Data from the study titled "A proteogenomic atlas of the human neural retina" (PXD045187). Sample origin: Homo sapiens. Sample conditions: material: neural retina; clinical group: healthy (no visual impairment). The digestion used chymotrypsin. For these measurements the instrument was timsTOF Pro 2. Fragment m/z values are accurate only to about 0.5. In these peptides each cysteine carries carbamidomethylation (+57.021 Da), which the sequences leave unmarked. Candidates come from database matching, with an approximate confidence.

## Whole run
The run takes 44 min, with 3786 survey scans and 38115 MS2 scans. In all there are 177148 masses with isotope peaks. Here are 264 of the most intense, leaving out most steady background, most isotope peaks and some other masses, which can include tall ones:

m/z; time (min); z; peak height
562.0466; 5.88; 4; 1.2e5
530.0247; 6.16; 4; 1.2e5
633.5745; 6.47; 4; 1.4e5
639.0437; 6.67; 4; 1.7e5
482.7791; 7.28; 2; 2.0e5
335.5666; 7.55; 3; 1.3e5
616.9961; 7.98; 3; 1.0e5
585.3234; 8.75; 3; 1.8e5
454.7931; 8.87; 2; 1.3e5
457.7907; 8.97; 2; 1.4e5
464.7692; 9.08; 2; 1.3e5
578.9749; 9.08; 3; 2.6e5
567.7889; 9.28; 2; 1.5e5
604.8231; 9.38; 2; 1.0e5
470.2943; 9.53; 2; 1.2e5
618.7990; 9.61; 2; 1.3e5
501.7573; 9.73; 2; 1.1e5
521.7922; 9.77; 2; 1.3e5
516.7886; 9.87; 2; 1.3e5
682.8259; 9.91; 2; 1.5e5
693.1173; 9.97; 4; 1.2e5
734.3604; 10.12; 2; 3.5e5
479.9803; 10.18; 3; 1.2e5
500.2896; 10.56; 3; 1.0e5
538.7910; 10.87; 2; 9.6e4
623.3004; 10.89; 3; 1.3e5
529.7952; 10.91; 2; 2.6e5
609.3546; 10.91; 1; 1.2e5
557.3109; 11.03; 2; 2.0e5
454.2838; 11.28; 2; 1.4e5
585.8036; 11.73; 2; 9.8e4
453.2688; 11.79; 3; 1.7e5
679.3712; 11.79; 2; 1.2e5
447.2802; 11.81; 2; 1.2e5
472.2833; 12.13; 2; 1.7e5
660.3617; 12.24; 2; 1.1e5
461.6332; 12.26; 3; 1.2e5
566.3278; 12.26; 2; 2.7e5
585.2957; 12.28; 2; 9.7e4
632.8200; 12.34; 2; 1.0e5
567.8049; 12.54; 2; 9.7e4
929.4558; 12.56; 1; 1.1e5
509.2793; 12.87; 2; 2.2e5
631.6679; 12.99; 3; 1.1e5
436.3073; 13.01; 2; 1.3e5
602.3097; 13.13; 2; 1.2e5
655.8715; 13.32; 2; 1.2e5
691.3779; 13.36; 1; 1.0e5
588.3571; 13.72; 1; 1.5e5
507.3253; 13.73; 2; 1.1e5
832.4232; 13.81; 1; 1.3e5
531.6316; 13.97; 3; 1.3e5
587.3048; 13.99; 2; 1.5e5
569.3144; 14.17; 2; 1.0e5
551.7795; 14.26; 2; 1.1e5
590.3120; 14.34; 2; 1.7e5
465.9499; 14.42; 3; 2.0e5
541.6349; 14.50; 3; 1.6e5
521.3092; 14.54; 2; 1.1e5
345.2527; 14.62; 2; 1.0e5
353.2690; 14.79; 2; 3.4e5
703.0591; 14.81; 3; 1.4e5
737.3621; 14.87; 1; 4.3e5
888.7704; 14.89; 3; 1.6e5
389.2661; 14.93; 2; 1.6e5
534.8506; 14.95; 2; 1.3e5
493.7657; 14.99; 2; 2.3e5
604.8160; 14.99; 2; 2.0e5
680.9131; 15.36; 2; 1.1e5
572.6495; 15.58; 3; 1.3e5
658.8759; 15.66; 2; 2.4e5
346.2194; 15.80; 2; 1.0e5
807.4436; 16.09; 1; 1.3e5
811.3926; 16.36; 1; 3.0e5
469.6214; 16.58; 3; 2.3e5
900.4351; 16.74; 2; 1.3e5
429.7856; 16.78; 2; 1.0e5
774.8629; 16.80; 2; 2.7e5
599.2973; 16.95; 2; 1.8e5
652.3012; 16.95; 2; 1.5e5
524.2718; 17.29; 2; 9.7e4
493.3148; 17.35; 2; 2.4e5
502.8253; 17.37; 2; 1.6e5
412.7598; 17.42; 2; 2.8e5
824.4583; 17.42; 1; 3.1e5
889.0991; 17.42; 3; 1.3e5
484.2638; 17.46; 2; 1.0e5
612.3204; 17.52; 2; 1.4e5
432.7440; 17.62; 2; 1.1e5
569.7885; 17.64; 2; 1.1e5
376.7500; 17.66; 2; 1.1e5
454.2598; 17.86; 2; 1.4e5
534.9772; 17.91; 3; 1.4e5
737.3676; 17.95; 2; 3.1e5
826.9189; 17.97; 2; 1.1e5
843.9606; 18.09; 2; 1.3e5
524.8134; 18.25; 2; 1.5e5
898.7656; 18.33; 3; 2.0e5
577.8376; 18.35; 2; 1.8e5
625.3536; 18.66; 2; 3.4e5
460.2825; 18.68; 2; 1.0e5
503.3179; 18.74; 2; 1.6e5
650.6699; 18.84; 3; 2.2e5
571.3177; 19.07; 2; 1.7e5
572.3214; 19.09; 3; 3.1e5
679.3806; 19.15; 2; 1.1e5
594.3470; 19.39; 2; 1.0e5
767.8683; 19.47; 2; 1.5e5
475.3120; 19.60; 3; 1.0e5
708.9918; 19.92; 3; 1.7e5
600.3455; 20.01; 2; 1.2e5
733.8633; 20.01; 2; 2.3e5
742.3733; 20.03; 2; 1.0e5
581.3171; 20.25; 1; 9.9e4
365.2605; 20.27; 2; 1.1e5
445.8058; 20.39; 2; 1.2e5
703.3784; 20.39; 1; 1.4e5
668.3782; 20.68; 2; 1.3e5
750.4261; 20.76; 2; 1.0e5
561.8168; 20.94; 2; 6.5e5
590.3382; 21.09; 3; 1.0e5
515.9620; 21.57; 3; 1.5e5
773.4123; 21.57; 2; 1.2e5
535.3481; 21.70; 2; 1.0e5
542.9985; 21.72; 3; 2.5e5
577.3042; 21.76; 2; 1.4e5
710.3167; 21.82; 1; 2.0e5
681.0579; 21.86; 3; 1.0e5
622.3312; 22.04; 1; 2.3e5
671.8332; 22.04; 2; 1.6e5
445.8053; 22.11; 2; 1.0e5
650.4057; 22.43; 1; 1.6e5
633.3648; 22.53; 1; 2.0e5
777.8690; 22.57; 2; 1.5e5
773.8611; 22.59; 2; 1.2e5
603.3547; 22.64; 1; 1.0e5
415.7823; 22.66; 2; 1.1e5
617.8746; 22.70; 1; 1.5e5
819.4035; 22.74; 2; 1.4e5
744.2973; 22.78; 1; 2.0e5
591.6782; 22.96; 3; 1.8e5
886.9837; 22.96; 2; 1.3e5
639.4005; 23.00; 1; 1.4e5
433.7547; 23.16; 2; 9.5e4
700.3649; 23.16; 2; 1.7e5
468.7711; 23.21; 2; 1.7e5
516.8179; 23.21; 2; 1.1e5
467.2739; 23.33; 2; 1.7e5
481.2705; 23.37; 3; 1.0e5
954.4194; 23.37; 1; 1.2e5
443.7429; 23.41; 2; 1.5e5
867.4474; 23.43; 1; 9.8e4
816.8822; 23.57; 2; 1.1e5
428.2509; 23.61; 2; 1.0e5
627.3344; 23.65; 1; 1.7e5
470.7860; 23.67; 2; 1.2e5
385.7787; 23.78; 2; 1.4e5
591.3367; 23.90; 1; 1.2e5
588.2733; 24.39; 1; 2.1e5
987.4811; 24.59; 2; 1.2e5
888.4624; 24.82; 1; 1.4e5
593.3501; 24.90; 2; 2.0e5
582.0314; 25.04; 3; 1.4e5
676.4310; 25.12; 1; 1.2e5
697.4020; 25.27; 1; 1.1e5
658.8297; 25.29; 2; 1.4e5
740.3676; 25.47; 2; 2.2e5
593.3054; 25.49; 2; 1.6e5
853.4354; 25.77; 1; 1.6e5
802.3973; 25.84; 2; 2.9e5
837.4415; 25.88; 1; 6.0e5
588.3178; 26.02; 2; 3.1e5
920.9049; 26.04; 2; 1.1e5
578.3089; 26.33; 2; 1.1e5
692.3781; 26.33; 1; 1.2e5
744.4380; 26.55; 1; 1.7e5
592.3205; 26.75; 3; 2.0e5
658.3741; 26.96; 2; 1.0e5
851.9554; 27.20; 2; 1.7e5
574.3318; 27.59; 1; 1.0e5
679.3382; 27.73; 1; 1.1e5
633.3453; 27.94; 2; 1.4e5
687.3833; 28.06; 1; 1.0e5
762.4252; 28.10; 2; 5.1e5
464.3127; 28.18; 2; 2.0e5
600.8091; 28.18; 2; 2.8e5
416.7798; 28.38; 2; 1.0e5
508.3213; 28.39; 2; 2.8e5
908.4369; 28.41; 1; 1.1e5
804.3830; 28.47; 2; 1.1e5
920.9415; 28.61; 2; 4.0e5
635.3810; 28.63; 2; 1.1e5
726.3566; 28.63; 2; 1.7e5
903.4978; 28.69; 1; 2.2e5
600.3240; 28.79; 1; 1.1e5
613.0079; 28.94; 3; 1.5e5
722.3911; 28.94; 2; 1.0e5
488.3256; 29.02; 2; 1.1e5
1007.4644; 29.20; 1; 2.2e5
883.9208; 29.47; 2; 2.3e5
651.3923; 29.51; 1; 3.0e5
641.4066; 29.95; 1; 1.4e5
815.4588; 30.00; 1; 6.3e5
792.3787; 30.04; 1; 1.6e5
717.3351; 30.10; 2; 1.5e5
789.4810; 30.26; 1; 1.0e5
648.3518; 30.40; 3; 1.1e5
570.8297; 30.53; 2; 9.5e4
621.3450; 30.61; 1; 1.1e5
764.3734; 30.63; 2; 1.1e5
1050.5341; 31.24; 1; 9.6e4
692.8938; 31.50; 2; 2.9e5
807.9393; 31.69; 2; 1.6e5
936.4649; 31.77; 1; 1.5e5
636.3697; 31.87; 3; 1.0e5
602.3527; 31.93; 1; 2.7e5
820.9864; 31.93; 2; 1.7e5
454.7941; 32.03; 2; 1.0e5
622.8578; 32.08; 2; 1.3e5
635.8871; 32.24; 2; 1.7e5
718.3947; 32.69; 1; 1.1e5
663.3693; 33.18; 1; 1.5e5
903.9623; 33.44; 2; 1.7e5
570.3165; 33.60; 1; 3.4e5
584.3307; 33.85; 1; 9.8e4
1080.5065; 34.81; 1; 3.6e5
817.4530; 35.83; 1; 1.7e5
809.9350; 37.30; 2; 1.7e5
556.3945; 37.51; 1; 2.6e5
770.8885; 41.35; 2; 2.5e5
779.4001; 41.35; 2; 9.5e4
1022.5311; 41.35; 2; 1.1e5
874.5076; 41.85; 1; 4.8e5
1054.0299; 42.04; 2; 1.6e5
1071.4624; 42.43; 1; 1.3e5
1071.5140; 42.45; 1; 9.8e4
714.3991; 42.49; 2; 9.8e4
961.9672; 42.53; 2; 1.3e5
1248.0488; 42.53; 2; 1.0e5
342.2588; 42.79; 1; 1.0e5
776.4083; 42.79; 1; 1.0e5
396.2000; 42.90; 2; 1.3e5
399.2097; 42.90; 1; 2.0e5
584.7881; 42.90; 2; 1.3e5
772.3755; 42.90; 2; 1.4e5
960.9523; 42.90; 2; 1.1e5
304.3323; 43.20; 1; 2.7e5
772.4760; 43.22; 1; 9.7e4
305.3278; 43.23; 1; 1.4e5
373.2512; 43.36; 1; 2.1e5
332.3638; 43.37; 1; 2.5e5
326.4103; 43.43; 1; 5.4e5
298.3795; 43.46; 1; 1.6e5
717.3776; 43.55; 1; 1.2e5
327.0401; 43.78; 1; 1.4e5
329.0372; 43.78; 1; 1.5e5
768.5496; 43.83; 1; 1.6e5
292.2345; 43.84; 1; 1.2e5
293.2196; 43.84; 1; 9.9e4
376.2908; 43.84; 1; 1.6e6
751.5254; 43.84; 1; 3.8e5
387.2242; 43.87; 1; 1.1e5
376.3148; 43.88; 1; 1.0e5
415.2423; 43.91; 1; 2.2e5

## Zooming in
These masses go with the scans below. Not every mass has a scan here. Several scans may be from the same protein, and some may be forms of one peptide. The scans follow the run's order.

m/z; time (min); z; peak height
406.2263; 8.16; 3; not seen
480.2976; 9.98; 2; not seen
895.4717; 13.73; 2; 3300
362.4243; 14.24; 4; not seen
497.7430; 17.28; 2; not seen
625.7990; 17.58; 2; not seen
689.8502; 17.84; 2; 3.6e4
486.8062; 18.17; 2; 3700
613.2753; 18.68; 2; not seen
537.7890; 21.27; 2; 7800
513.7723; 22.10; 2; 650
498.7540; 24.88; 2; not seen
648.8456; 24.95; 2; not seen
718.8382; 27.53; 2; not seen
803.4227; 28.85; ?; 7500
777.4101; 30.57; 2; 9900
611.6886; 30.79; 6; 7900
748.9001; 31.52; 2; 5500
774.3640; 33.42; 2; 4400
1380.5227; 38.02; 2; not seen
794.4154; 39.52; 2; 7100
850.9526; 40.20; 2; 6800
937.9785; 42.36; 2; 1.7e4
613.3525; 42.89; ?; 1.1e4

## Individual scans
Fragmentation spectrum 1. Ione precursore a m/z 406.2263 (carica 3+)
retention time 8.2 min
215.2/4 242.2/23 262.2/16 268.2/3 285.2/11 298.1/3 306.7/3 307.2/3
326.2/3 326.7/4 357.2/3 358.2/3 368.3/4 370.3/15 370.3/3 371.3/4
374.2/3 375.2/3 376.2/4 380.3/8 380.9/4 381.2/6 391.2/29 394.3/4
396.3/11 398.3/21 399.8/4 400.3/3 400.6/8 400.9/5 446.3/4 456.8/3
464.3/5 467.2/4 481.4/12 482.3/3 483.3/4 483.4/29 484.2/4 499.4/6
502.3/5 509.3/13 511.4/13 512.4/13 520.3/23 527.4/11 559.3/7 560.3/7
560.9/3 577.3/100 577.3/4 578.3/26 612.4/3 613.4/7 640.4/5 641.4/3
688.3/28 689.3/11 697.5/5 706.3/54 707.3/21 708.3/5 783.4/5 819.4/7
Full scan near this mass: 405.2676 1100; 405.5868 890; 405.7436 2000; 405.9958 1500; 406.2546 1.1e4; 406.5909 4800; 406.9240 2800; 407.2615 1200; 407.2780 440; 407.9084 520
Annotation:
m/z 262.2: y2+
m/z 391.2: y3+
m/z 520.3: y4+
m/z 577.3: y5+
m/z 706.3: y6+
m/z 819.4: y7+
m/z 285.2: b2+
m/z 398.3: b3+
m/z 511.4: b4+
m/z 640.4: b5+
m/z 697.5: b6+
m/z 374.2: y3-NH3+
m/z 502.3: y4-H2O+
m/z 688.3: y6-H2O+
m/z 268.2: b2-NH3+
m/z 380.3: b3-H2O+
m/z 370.3: a3+
m/z 483.4: a4+
m/z 400.6: precursor-H2O+++
m/z 641.4: b5+ M+1
m/z 689.3: y6-H2O+ M+1
m/z 707.3: y6+ M+1
Candidates, best first:
1. RKLLEGEESR | 99%

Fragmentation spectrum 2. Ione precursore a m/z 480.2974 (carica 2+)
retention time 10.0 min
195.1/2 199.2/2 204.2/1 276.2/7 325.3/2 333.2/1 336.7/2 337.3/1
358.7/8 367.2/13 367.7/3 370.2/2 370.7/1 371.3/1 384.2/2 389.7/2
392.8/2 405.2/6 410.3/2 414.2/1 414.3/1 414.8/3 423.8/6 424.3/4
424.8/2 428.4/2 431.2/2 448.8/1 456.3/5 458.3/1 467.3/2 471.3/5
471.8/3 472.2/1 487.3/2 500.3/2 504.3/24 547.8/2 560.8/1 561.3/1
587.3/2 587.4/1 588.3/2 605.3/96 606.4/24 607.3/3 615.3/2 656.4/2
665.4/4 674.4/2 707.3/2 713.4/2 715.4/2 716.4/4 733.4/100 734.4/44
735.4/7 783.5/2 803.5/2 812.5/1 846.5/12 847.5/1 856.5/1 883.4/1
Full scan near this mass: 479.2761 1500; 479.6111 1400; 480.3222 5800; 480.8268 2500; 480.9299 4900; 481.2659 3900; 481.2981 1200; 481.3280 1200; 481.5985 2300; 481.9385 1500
Annotation:
m/z 276.2: y2+
m/z 405.2: y3+
m/z 504.3: y4+
m/z 605.3: y5+
m/z 733.4: y6+
m/z 367.2: y6++
m/z 846.5: y7+
m/z 423.8: y7++
m/z 456.3: b4+
m/z 587.3: y5-H2O+
m/z 715.4: y6-H2O+
m/z 716.4: y6-NH3+
m/z 199.2: a2+
m/z 471.3: precursor-H2O++
m/z 606.4: y5+ M+1
m/z 734.4: y6+ M+1
m/z 847.5: y7+ M+1
Candidates, best first:
1. LIKTVETR | 99%

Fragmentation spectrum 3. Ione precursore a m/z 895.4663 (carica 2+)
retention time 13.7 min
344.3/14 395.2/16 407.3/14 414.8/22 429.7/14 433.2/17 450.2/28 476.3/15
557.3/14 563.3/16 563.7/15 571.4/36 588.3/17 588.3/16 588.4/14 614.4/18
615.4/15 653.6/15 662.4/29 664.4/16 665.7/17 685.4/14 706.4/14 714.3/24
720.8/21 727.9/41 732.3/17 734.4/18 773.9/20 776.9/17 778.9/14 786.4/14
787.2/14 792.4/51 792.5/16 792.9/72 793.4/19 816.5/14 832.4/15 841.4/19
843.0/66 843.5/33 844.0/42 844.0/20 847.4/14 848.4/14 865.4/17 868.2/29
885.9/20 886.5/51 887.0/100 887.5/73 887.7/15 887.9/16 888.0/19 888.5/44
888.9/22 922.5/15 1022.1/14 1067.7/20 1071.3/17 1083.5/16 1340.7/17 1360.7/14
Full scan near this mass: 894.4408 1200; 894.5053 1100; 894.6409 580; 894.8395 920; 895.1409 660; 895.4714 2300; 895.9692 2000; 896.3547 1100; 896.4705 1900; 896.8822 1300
Annotation:
m/z 450.2: y4+
m/z 563.3: y5+
m/z 662.4: y6+
m/z 847.4: y8+
m/z 571.4: b5+
m/z 1340.7: b12+
m/z 727.9: b13++
m/z 792.4: b14++
m/z 843.0: b15++
m/z 433.2: y4-NH3+
m/z 887.0: precursor-H2O++
Candidates, best first:
1. IKTVETRDGQVINETS | 99%

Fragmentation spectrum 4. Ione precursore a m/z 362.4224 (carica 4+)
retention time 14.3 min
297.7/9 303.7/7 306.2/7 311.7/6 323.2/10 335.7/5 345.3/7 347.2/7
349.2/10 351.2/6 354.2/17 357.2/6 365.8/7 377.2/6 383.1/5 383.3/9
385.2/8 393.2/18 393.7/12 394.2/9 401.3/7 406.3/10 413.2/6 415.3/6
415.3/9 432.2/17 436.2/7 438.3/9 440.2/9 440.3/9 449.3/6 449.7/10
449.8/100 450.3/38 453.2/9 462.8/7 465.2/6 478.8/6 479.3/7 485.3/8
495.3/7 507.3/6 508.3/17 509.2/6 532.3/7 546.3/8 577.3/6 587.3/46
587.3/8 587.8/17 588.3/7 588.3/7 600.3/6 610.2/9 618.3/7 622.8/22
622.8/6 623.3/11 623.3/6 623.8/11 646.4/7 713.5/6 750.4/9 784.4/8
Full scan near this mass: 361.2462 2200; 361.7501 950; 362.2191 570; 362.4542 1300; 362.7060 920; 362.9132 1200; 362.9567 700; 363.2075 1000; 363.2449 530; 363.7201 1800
Annotation:
m/z 508.3: y4+
m/z 449.8: y7++
m/z 507.3: y8++
m/z 587.3: y9++
m/z 622.8: y10++
m/z 646.4: b6+
m/z 509.2: y4+ M+1
Candidates, best first:
1. MAACDPRHGRYL | 99%

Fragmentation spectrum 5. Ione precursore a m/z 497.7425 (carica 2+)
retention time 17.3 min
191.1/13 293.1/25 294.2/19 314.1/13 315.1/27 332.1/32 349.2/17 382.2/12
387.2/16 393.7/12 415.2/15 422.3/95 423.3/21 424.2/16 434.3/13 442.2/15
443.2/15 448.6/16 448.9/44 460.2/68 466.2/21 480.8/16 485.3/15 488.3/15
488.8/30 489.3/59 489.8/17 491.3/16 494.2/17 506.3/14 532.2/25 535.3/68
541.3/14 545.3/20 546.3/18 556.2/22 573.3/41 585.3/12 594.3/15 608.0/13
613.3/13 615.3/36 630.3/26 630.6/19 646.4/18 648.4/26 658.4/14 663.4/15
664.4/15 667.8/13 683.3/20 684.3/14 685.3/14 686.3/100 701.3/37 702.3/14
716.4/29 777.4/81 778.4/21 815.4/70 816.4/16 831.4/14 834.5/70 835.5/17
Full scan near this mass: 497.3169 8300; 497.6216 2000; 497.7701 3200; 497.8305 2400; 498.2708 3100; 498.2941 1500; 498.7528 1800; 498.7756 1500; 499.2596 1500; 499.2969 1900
Annotation:
m/z 294.2: y2+
m/z 422.3: y4+
m/z 535.3: y5+
m/z 663.4: y6+
m/z 777.4: y7+
m/z 834.5: y8+
m/z 332.1: b3+
m/z 460.2: b4+
m/z 573.3: b5+
m/z 630.3: b6+
m/z 701.3: b7+
m/z 646.4: y6-NH3+
m/z 314.1: b3-H2O+
m/z 315.1: b3-NH3+
m/z 442.2: b4-H2O+
m/z 443.2: b4-NH3+
m/z 556.2: b5-NH3+
m/z 613.3: b6-NH3+
m/z 683.3: b7-H2O+
m/z 488.8: precursor-H2O++
m/z 423.3: y4+ M+1
m/z 702.3: b7+ M+1
m/z 778.4: y7+ M+1
m/z 835.5: y8+ M+1
Candidates, best first:
1. CGNQIGAKF | 99%

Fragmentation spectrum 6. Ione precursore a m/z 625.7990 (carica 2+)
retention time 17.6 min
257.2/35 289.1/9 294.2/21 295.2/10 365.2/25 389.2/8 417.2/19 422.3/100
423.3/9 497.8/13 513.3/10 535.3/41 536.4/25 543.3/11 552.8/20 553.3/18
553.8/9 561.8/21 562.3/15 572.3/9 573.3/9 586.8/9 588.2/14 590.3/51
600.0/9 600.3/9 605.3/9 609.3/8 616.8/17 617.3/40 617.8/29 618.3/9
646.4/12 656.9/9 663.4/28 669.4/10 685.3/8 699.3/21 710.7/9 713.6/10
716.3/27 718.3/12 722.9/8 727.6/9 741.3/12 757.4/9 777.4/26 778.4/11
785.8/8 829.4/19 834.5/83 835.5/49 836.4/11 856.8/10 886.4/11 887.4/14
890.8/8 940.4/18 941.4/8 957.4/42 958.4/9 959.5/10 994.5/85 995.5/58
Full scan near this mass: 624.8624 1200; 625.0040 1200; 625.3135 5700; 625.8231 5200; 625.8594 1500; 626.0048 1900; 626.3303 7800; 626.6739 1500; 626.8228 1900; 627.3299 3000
Against scan 5, the neutral mass is about 256.11 Da heavier. The peaks in common include scan 5's y2+, y4+, y5+, y6+, y7+ and y8+. Shifted by that mass: that scan's b3+ to 588.2 (b6+ here), b4+ to 716.3 (b7+ here), b5+ to 829.4 (b8+ here), b6+ to 886.4 (b9+ here), b7+ to 957.4 (b10+ here).
Annotation:
m/z 294.2: y2+
m/z 365.2: y3+
m/z 422.3: y4+
m/z 535.3: y5+
m/z 663.4: y6+
m/z 777.4: y7+
m/z 834.5: y8+
m/z 994.5: y9+
m/z 497.8: y9++
m/z 561.8: y10++
m/z 590.3: y11++
m/z 257.2: b3+
m/z 417.2: b4+
m/z 588.2: b6+
m/z 716.3: b7+
m/z 829.4: b8+
m/z 886.4: b9+
m/z 957.4: b10+
m/z 646.4: y6-NH3+
m/z 699.3: b7-NH3+
m/z 940.4: b10-NH3+
m/z 389.2: a4+ or y7++
m/z 616.8: precursor-H2O++
m/z 423.3: y4+ M+1
m/z 778.4: y7+ M+1
m/z 835.5: y8+ M+1
m/z 941.4: b10-NH3+ M+1
m/z 958.4: b10+ M+1
m/z 995.5: y9+ M+1
Candidates, best first:
1. AGQCGNQIGAKF | 99%

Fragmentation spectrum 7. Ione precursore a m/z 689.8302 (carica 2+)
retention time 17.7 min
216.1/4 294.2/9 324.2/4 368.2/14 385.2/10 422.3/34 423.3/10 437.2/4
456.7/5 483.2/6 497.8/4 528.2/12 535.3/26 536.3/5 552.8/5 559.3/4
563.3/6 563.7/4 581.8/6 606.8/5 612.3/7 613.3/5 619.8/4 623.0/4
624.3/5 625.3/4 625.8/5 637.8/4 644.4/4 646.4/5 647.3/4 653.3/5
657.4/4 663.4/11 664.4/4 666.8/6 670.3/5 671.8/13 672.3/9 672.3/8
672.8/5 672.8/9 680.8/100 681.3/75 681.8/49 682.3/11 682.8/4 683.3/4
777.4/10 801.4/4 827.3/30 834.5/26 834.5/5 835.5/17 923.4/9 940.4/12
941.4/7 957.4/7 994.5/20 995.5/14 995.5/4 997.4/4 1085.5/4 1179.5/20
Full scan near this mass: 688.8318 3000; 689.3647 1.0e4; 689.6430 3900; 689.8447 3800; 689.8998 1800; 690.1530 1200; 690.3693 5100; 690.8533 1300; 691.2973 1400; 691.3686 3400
Compared with scan 6, this peptide measures about 128.06 Da heavier. Recurring here: scan 6's y2+, y4+, y5+, y6+, y7+, y8+, y9+ and y9++. Shifted by that mass, divided by the ion's charge: that scan's b3+ to 385.2 (b4+ here), b8+ to 957.4 (b9+ here), b10+ to 1085.5 (b11+ here), y10++ to 625.8 (y12++ here).
Annotation:
m/z 294.2: y2+
m/z 422.3: y4+
m/z 535.3: y5+
m/z 663.4: y6+
m/z 777.4: y7+
m/z 834.5: y8+
m/z 994.5: y9+
m/z 497.8: y9++
m/z 1179.5: y11+
m/z 625.8: y12++
m/z 385.2: b4+
m/z 957.4: b9+
m/z 1085.5: b11+
m/z 646.4: y6-NH3+
m/z 368.2: b4-NH3+
m/z 528.2: b5-NH3+
m/z 827.3: b8-NH3+
m/z 940.4: b9-NH3+
m/z 997.4: b10-NH3+
m/z 680.8: precursor-H2O++
m/z 423.3: y4+ M+1
m/z 536.3: y5+ M+1
m/z 664.4: y6+ M+1
m/z 941.4: b9-NH3+ M+1
m/z 995.5: y9+ M+1
Candidates, best first:
1. QAGQCGNQIGAKF | 99%

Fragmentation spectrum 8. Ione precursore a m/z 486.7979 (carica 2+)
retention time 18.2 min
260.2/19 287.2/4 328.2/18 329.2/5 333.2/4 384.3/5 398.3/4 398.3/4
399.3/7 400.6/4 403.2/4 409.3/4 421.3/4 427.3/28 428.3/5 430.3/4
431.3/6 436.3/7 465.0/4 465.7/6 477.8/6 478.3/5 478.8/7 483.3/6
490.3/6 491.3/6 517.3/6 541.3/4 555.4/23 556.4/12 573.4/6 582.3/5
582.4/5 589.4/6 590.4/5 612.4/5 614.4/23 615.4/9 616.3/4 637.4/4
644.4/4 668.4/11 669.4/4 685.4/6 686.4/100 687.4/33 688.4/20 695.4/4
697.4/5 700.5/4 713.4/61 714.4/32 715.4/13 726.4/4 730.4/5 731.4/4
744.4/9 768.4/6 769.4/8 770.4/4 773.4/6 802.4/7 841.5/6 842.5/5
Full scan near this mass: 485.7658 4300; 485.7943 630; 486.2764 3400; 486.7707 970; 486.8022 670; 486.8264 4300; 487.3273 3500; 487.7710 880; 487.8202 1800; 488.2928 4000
Annotation:
m/z 260.2: y2+
m/z 490.3: y4+
m/z 589.4: y5+
m/z 686.4: y6+
m/z 287.2: b3+
m/z 384.3: b4+
m/z 483.3: b5+
m/z 614.4: b6+
m/z 713.4: b7+
m/z 841.5: b8+
m/z 668.4: y6-H2O+
m/z 695.4: b7-H2O+
m/z 615.4: b6+ M+1
m/z 687.4: y6+ M+1
m/z 714.4: b7+ M+1
Candidates, best first:
1. TGKPVMVKL | 99%

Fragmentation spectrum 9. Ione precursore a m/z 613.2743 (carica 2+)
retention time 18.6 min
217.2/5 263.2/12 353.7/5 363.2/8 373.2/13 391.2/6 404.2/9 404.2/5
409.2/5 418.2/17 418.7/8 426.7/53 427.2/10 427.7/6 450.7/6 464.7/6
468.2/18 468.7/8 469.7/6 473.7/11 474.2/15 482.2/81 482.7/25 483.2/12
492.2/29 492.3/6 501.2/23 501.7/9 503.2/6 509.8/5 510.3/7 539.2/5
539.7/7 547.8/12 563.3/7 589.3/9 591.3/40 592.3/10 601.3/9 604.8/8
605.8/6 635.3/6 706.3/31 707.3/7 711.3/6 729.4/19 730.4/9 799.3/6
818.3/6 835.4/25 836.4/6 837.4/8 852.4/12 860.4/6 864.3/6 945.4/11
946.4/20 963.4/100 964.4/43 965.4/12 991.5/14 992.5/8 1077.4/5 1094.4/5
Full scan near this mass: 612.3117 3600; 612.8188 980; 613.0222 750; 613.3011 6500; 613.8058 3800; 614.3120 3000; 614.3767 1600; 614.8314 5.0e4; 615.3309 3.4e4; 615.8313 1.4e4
Annotation:
m/z 263.2: y2+
m/z 391.2: y3+
m/z 635.3: y5+
m/z 991.5: y8+
m/z 363.2: b3+
m/z 492.2: b4+
m/z 591.3: b5+
m/z 706.3: b6+
m/z 835.4: b7+
m/z 418.2: b7++
m/z 963.4: b8+
m/z 482.2: b8++
m/z 1094.4: b9+
m/z 547.8: b9++
m/z 373.2: y3-H2O+
m/z 503.2: y4-NH3+
m/z 217.2: b2-H2O+
m/z 474.2: b4-H2O+
m/z 818.3: b7-NH3+
m/z 945.4: b8-H2O+
m/z 946.4: b8-NH3+
m/z 1077.4: b9-NH3+
m/z 563.3: a5+
m/z 592.3: b5+ M+1
m/z 707.3: b6+ M+1
m/z 836.4: b7+ M+1
m/z 964.4: b8+ M+1
m/z 992.5: y8+ M+1
Candidates, best first:
1. SM(+15.99)KEVDEQML | 99%

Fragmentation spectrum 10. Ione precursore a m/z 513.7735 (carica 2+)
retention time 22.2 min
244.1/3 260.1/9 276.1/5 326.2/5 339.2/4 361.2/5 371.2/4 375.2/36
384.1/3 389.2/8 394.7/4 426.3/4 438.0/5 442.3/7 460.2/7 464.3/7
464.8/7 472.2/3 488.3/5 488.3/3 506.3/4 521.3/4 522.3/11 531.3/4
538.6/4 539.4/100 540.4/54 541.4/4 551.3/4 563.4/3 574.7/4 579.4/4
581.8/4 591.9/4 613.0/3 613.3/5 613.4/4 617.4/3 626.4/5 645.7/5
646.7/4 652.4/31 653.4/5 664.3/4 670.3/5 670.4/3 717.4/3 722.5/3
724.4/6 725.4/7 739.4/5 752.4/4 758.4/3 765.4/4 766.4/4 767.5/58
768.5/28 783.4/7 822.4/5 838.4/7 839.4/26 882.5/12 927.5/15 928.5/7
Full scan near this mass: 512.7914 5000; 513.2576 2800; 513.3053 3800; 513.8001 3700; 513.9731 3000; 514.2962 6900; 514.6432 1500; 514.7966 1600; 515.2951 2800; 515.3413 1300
Annotation:
m/z 442.3: y4+
m/z 539.4: y5+
m/z 652.4: y6+
m/z 767.5: y7+
m/z 927.5: y8+
m/z 260.1: b2+
m/z 375.2: b3+
m/z 488.3: b4+
m/z 838.4: b7+
m/z 522.3: y5-NH3+
m/z 664.3: b6-H2O+
m/z 460.2: a4+
m/z 653.4: y6+ M+1
m/z 768.5: y7+ M+1
m/z 928.5: y8+ M+1
Candidates, best first:
1. VCDIPPRGL | 99%

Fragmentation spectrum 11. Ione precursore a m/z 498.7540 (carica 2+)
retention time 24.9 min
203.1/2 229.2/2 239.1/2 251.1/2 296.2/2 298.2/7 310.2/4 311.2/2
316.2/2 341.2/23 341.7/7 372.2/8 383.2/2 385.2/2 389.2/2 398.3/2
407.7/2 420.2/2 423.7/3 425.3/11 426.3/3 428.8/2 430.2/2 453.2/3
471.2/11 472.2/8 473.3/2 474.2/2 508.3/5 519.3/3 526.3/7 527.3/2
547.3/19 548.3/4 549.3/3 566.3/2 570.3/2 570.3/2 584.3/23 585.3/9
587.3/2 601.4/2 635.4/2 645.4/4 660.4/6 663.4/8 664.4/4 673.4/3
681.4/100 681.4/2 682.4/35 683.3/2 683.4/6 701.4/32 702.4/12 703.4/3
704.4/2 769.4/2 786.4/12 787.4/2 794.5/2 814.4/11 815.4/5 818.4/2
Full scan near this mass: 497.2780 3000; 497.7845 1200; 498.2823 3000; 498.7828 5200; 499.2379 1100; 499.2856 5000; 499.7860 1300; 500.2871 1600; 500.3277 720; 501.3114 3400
Annotation:
m/z 372.2: y3+
m/z 471.2: y4+
m/z 584.3: y5+
m/z 681.4: y6+
m/z 341.2: y6++
m/z 794.5: y7+
m/z 316.2: b3+
m/z 526.3: b5+
m/z 453.2: y4-H2O+
m/z 566.3: y5-H2O+
m/z 663.4: y6-H2O+
m/z 298.2: b3-H2O+
m/z 508.3: b5-H2O+
m/z 527.3: b5+ M+1
m/z 585.3: y5+ M+1
m/z 664.4: y6-H2O+ M+1
Candidates, best first:
1. DSLPLVDTH | 99%

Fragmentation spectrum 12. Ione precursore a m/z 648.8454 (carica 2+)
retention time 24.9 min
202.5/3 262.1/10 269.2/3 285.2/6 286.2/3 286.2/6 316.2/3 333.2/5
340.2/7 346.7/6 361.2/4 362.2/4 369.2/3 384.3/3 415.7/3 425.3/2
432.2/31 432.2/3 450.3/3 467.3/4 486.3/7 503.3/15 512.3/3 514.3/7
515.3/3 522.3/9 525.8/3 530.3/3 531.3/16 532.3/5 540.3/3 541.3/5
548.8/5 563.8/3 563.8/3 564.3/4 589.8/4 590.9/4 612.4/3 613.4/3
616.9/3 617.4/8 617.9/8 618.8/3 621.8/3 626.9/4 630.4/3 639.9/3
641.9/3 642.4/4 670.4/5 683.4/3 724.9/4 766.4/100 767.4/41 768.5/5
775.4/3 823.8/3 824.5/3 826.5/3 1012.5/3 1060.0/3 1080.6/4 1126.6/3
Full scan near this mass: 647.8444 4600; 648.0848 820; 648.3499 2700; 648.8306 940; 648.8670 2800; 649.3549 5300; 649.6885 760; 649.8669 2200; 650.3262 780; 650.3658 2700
Annotation:
m/z 269.2: y2+
m/z 425.3: y3+
m/z 522.3: y4+
m/z 766.4: y6+
m/z 1012.5: y8+
m/z 1126.6: y9+
m/z 563.8: y9++
m/z 285.2: b3+
m/z 432.2: b4+
m/z 531.3: b5+
m/z 775.4: b7+
m/z 514.3: b5-NH3+
m/z 503.3: a5+
m/z 532.3: b5+ M+1
m/z 767.4: y6+ M+1
Candidates, best first:
1. AVNM(+15.99)VPFPRLH | 99%

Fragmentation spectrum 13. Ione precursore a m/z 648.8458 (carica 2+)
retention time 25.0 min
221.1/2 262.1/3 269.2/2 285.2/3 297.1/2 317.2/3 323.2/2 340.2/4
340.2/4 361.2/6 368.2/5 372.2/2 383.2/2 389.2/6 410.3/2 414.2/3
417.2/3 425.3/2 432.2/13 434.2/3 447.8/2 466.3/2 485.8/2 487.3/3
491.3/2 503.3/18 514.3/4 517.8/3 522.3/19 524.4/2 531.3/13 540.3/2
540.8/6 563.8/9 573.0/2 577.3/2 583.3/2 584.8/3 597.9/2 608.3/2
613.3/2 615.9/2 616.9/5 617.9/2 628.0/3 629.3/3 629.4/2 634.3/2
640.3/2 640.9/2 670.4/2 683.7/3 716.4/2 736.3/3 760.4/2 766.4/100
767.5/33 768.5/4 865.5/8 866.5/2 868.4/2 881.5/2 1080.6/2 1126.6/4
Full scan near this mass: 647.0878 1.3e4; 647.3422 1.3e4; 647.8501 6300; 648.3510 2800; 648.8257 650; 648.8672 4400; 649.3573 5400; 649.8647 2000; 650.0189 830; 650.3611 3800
Same precursor as scan 12 and at about the same time. Recurring here: that scan's b4+, b5+, y2+, y3+, y4+, y6+, y9+ and y9++.
Annotation:
m/z 269.2: y2+
m/z 425.3: y3+
m/z 522.3: y4+
m/z 766.4: y6+
m/z 865.5: y7+
m/z 1126.6: y9+
m/z 563.8: y9++
m/z 613.3: y10++
m/z 285.2: b3+
m/z 432.2: b4+
m/z 531.3: b5+
m/z 414.2: b4-H2O+
m/z 514.3: b5-NH3+
m/z 503.3: a5+
m/z 767.5: y6+ M+1
m/z 866.5: y7+ M+1
Candidates, best first:
1. AVNM(+15.99)VPFPRLH | 99%

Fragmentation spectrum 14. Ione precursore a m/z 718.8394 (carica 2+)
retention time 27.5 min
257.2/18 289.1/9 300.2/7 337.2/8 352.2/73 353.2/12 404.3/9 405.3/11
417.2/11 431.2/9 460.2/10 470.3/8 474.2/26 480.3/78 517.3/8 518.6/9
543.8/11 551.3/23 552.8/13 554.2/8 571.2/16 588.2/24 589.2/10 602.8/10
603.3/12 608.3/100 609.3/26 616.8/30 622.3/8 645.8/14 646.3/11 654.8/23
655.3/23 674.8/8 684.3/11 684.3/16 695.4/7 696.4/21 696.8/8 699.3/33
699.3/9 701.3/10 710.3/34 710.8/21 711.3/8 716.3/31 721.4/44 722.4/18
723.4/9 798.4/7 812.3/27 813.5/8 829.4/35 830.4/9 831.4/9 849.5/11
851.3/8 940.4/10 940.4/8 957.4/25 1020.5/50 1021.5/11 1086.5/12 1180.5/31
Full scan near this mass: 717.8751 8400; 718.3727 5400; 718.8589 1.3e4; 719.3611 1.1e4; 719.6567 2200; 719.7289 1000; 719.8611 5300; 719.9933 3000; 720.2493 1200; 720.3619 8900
Relative to scan 6, the neutral mass is about 186.08 Da heavier. The peaks in common include scan 6's b3+, b4+, b6+, b7+, b8+ and b10+. Shifted by that mass: that scan's y2+ to 480.3 (y3+ here), y3+ to 551.3 (y4+ here), y4+ to 608.3 (y5+ here), y5+ to 721.4 (y6+ here), y6+ to 849.5 (y7+ here).
Annotation:
m/z 352.2: y2+
m/z 480.3: y3+
m/z 551.3: y4+
m/z 608.3: y5+
m/z 721.4: y6+
m/z 849.5: y7+
m/z 1020.5: y9+
m/z 1180.5: y10+
m/z 654.8: y11++
m/z 257.2: b3+
m/z 417.2: b4+
m/z 474.2: b5+
m/z 588.2: b6+
m/z 716.3: b7+
m/z 829.4: b8+
m/z 957.4: b10+
m/z 571.2: b6-NH3+
m/z 699.3: b7-NH3+
m/z 812.3: b8-NH3+
m/z 940.4: b10-NH3+
m/z 353.2: y2+ M+1
m/z 589.2: b6+ M+1
m/z 609.3: y5+ M+1
m/z 722.4: y6+ M+1
m/z 813.5: b8-NH3+ M+1
m/z 830.4: b8+ M+1
m/z 1021.5: y9+ M+1
Candidates, best first:
1. AGQCGNQIGAKFW | 99%

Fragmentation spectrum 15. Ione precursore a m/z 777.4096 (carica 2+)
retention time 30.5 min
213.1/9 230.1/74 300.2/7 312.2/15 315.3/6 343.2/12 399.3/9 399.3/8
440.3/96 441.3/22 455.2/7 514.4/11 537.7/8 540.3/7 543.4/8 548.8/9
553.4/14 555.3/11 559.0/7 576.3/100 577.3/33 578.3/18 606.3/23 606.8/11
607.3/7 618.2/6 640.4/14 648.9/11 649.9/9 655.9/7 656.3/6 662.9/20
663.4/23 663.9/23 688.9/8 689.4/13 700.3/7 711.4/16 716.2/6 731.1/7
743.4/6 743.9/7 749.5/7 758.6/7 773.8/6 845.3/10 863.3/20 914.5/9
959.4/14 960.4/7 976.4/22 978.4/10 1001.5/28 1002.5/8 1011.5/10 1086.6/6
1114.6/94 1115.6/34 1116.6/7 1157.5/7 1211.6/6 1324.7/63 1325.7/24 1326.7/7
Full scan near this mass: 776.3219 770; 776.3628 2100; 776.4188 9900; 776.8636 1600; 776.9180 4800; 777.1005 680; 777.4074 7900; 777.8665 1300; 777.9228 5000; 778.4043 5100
Annotation:
m/z 230.1: y2+
m/z 343.2: y3+
m/z 440.3: y4+
m/z 553.4: y5+
m/z 640.4: y6+
m/z 455.2: y8++
m/z 656.3: y12++
m/z 300.2: b3+
m/z 914.5: b8+
m/z 1001.5: b9+
m/z 1114.6: b10+
m/z 1211.6: b11+
m/z 606.3: b11++
m/z 1324.7: b12+
m/z 662.9: b12++
m/z 711.4: b13++
m/z 213.1: y2-NH3+
m/z 540.3: b5-H2O+
m/z 1086.6: a10+
m/z 441.3: y4+ M+1
m/z 1002.5: b9+ M+1
m/z 1115.6: b10+ M+1
m/z 1325.7: b12+ M+1
Candidates, best first:
1. LEGEESRISLPLPN | 99%

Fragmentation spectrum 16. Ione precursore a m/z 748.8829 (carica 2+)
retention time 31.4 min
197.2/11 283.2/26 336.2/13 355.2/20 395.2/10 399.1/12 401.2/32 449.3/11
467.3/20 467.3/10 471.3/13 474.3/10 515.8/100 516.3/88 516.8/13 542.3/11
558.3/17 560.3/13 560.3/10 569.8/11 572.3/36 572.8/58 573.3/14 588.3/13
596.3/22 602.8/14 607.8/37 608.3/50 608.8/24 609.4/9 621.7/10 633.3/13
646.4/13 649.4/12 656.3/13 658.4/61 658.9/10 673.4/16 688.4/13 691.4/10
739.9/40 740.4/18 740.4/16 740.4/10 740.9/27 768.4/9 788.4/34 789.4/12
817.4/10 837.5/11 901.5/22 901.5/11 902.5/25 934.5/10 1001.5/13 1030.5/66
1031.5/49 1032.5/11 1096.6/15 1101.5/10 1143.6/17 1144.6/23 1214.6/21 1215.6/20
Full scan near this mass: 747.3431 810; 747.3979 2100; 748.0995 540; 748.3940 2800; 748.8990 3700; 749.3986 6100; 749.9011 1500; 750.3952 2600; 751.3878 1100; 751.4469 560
Annotation:
m/z 283.2: y2+
m/z 467.3: y4+
m/z 596.3: y5+
m/z 560.3: b5+
m/z 673.4: b6+
m/z 788.4: b7+
m/z 901.5: b8+
m/z 1030.5: b9+
m/z 515.8: b9++
m/z 1143.6: b10+
m/z 572.3: b10++
m/z 1214.6: b11+
m/z 607.8: b11++
m/z 658.4: b12++
m/z 336.2: y3-H2O+
m/z 449.3: y4-H2O+
m/z 691.4: y6-H2O+
m/z 471.3: b4-H2O+
m/z 542.3: b5-H2O+
m/z 656.3: b6-NH3+
m/z 739.9: precursor-H2O++
m/z 789.4: b7+ M+1
m/z 1031.5: b9+ M+1
Candidates, best first:
1. NVKM(+15.99)ALDIEIATY | 99%

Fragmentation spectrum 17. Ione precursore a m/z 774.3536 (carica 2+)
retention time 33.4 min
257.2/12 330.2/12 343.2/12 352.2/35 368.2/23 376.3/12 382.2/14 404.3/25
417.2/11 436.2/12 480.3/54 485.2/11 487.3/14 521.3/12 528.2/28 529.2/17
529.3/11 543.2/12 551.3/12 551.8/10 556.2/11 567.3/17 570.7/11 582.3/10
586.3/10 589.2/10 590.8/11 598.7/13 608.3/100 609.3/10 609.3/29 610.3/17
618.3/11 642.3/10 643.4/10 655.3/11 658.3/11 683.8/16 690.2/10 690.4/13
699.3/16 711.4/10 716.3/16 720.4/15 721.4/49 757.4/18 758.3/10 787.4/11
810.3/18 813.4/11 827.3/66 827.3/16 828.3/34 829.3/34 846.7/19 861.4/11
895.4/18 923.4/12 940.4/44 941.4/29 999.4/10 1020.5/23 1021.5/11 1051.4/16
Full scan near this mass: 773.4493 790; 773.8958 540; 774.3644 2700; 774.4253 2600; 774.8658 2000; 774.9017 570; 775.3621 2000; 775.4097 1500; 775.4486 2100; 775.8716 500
Relative to scan 14, the neutral mass is about 111.03 Da heavier. Shared peaks include scan 14's y2+, y3+, y4+, y5+, y6+ and y9+. Shifted by that mass: scan 14's b3+ to 368.2 (b4+ here), b4+ to 528.2 (b5+ here), b6+ to 699.3 (b7+ here), b7+ to 827.3 (b8+ here), b8+ to 940.4 (b9+ here).
Annotation:
m/z 352.2: y2+
m/z 480.3: y3+
m/z 551.3: y4+
m/z 608.3: y5+
m/z 721.4: y6+
m/z 1020.5: y9+
m/z 590.8: y10++
m/z 368.2: b4+
m/z 528.2: b5+
m/z 699.3: b7+
m/z 827.3: b8+
m/z 940.4: b9+
m/z 567.3: b6-H2O+
m/z 810.3: b8-NH3+
m/z 923.4: b9-NH3+
m/z 1051.4: b11-NH3+
m/z 609.3: y5+ M+1
m/z 941.4: b9+ M+1
m/z 1021.5: y9+ M+1
Candidates, best first:
1. (-17.03)-QAGQCGNQIGAKFW | 99%

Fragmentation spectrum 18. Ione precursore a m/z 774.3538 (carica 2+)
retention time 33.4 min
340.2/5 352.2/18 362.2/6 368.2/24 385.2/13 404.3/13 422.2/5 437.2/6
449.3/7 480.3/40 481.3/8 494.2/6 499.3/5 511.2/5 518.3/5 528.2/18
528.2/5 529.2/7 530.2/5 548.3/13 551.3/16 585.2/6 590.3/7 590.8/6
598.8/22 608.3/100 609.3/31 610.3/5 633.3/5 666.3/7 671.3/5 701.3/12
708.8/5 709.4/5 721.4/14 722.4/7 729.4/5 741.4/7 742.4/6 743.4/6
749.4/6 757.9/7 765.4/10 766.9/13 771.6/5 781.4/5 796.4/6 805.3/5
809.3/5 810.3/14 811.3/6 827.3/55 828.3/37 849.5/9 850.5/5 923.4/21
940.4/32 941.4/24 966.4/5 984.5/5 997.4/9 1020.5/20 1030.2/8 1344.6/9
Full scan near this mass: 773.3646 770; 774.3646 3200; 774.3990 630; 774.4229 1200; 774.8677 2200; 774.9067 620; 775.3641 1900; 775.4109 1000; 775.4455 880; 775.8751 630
The same precursor as scan 17 and at about the same time. The peaks in common include scan 17's b9+, y2+, y3+, y4+, y5+, y6+, y9+ and y10++.
Annotation:
m/z 352.2: y2+
m/z 480.3: y3+
m/z 551.3: y4+
m/z 608.3: y5+
m/z 721.4: y6+
m/z 849.5: y7+
m/z 1020.5: y9+
m/z 590.8: y10++
m/z 368.2: b4+
m/z 528.2: b5+
m/z 585.2: b6+
m/z 827.3: b8+
m/z 940.4: b9+
m/z 997.4: b10+
m/z 598.8: b12++
m/z 590.3: y5-H2O+
m/z 511.2: b5-NH3+
m/z 809.3: b8-H2O+
m/z 810.3: b8-NH3+
m/z 923.4: b9-NH3+
m/z 340.2: a4+
m/z 671.3: a7+
m/z 765.4: precursor-H2O++
m/z 481.3: y3+ M+1
m/z 609.3: y5+ M+1
m/z 722.4: y6+ M+1
m/z 811.3: b8-NH3+ M+1
m/z 828.3: b8+ M+1
m/z 850.5: y7+ M+1
m/z 941.4: b9+ M+1
Candidates, best first:
1. (-17.03)-QAGQCGNQIGAKFW | 99%

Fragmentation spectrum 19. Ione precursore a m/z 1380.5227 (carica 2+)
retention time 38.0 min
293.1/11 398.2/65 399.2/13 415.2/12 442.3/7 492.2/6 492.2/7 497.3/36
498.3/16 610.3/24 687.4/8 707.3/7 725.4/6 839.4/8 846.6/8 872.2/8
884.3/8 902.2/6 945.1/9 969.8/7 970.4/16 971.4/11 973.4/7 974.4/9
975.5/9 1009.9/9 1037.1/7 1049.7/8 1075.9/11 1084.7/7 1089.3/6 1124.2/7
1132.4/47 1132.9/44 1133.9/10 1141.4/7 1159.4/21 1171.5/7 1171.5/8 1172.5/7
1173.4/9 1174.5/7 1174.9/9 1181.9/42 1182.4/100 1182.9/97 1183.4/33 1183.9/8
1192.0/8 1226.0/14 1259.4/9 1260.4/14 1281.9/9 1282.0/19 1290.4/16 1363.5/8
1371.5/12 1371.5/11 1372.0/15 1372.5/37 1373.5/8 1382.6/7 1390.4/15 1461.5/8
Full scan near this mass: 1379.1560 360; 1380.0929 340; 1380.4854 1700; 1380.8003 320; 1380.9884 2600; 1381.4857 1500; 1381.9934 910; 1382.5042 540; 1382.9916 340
Annotation:
m/z 398.2: y3+
m/z 497.3: y4+
m/z 610.3: y5+
m/z 725.4: y6+
m/z 839.4: y7+
m/z 970.4: y8+
m/z 1171.5: y10+
m/z 492.2: b5+
m/z 1159.4: b10+
m/z 1260.4: b11+
m/z 293.1: y2-H2O+
m/z 707.3: y6-H2O+
m/z 1141.4: b10-H2O+
m/z 1372.5: precursor-NH3++
m/z 399.2: y3+ M+1
m/z 498.3: y4+ M+1
m/z 971.4: y8+ M+1
m/z 1172.5: y10+ M+1
Candidates, best first:
1. TGEGM(+15.99)DEM(+15.99)EFTEAESNMNDLVSEY | 99%

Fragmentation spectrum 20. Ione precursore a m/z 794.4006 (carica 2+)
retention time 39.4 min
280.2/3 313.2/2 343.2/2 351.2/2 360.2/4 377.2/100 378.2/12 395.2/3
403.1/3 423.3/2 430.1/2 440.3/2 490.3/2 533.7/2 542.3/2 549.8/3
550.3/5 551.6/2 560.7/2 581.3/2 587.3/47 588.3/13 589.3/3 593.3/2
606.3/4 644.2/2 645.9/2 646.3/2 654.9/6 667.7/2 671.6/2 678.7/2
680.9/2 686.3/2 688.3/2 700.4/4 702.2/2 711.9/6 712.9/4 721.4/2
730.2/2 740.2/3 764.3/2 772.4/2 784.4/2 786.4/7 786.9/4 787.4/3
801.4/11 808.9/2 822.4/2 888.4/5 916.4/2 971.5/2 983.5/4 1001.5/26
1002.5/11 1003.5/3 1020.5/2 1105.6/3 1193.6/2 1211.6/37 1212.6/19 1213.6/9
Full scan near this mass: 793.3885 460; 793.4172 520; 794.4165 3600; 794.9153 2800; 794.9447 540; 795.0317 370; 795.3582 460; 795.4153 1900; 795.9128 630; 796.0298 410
Annotation:
m/z 280.2: y2+
m/z 377.2: y3+
m/z 490.3: y4+
m/z 587.3: y5+
m/z 700.4: y6+
m/z 801.4: b7+
m/z 888.4: b8+
m/z 1001.5: b9+
m/z 1211.6: b11+
m/z 360.2: y3-NH3+
m/z 983.5: b9-H2O+
m/z 378.2: y3+ M+1
m/z 588.3: y5+ M+1
m/z 1002.5: b9+ M+1
m/z 1212.6: b11+ M+1
Candidates, best first:
1. EGEESRISLPLPNF | 99%

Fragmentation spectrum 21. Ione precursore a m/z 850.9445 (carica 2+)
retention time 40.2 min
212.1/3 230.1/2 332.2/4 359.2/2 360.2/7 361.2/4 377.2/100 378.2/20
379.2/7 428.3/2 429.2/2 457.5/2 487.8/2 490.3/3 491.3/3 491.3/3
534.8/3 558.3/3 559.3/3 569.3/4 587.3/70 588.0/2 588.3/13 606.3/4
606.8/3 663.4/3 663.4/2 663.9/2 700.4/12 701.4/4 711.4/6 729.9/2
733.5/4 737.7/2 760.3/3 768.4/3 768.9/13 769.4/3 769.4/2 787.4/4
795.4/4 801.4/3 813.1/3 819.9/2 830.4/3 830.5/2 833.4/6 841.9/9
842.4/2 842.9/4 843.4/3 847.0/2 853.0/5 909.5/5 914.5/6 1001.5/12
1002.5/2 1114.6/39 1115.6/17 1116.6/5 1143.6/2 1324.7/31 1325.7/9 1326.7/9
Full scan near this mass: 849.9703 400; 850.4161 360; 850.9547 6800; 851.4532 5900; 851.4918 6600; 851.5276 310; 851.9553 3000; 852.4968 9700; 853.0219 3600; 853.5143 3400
Compared with scan 20, the neutral mass is about 113.09 Da heavier. Recurring here: that scan's y3+, y4+, y5+ and y6+. Moved by the same mass: scan 20's b7+ to 914.5 (b8+ here), b8+ to 1001.5 (b9+ here), b9+ to 1114.6 (b10+ here), b11+ to 1324.7 (b12+ here).
Annotation:
m/z 377.2: y3+
m/z 490.3: y4+
m/z 587.3: y5+
m/z 700.4: y6+
m/z 787.4: y7+
m/z 1143.6: y10+
m/z 729.9: y13++
m/z 429.2: b4+
m/z 558.3: b5+
m/z 801.4: b7+
m/z 914.5: b8+
m/z 1001.5: b9+
m/z 1114.6: b10+
m/z 1324.7: b12+
m/z 359.2: y3-H2O+
m/z 360.2: y3-NH3+
m/z 569.3: y5-H2O+
m/z 769.4: y7-H2O+
m/z 841.9: precursor-H2O++
m/z 378.2: y3+ M+1
m/z 1002.5: b9+ M+1
m/z 1115.6: b10+ M+1
m/z 1325.7: b12+ M+1
Candidates, best first:
1. LEGEESRISLPLPNF | 99%

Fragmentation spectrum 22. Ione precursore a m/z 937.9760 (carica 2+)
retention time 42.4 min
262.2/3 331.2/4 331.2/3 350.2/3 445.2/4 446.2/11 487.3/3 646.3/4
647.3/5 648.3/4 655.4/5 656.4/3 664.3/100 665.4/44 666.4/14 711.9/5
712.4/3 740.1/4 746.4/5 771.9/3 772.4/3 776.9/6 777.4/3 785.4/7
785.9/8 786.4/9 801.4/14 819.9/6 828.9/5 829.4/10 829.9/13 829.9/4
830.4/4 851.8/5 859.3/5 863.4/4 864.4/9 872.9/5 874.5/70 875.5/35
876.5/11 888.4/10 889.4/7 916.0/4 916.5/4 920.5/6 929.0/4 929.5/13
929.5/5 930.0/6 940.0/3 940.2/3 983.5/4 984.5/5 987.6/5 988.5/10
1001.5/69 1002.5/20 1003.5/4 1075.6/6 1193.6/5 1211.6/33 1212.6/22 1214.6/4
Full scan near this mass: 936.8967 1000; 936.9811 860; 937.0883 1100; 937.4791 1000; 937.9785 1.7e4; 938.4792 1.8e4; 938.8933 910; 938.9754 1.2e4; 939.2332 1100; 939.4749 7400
Against scan 20, this peptide measures about 287.15 Da heavier. Shared peaks include that scan's b7+, b8+, b9+ and b11+. Moved by the same mass: scan 20's y3+ to 664.3 (y6+ here), y4+ to 777.4 (y7+ here), y5+ to 874.5 (y8+ here), y6+ to 987.6 (y9+ here).
Annotation:
m/z 664.3: y6+
m/z 777.4: y7+
m/z 874.5: y8+
m/z 987.6: y9+
m/z 445.2: b4+
m/z 801.4: b7+
m/z 888.4: b8+
m/z 1001.5: b9+
m/z 1211.6: b11+
m/z 646.3: y6-H2O+
m/z 647.3: y6-NH3+
m/z 864.4: y16-H2O++
m/z 983.5: b9-H2O+
m/z 984.5: b9-NH3+
m/z 1193.6: b11-H2O+
m/z 929.0: precursor-H2O++
m/z 665.4: y6+ M+1
m/z 875.5: y8+ M+1
m/z 889.4: b8+ M+1
m/z 1002.5: b9+ M+1
m/z 1212.6: b11+ M+1
Candidates, best first:
1. EGEESRISLPLPNFSSL | 99%

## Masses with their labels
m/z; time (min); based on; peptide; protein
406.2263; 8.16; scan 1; RKLLEGEESR; VIM (or a close relative)
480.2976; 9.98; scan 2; LIKTVETR; VIM
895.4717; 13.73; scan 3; IKTVETRDGQVINETS; VIM
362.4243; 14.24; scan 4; MAACDPRHGRYL; TUBB4B (or a close relative)
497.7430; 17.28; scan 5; CGNQIGAKF; TUBB4B (or a close relative)
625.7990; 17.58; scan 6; AGQCGNQIGAKF; TUBB4B (or a close relative)
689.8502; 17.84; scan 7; QAGQCGNQIGAKF; TUBB4B (or a close relative)
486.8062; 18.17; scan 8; TGKPVMVKL; SNRPF
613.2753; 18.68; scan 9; SM(+15.99)KEVDEQML; TUBB4B (or a close relative)
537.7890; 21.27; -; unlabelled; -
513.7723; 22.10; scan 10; VCDIPPRGL; TUBB4B (or a close relative)
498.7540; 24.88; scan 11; DSLPLVDTH; VIM
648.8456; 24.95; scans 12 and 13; AVNM(+15.99)VPFPRLH; TUBB4B (or a close relative)
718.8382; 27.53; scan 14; AGQCGNQIGAKFW; TUBB4B (or a close relative)
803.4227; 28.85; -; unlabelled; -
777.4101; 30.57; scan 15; LEGEESRISLPLPN; VIM
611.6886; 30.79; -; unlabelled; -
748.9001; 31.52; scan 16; NVKM(+15.99)ALDIEIATY; VIM (or a close relative)
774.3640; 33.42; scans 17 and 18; (-17.03)-QAGQCGNQIGAKFW; TUBB4B (or a close relative)
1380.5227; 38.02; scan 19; TGEGM(+15.99)DEM(+15.99)EFTEAESNMNDLVSEY; TUBB4B (or a close relative)
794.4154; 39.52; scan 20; EGEESRISLPLPNF; VIM
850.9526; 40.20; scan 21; LEGEESRISLPLPNF; VIM
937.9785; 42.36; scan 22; EGEESRISLPLPNFSSL; VIM
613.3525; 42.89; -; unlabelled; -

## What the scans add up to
- Scans 1, 2, 3, 11, 15, 16, 20, 21 and 22: 9 peptides of Vimentin (VIM, P08670). These scans cover residues 388-421, 429-437 and 443-459 of its 466 residues. 2 of the peptides could also come from a close relative.
- Scans 4, 5, 6, 7, 9, 10, 12, 13, 14, 17, 18 and 19: 10 peptides of Tubulin beta-4B chain (TUBB4B, P68371). These scans cover residues 8-21, 254-264, 300-311, 322-331, 353-361 and 399-422 of its 445 residues. Each could also come from a close relative.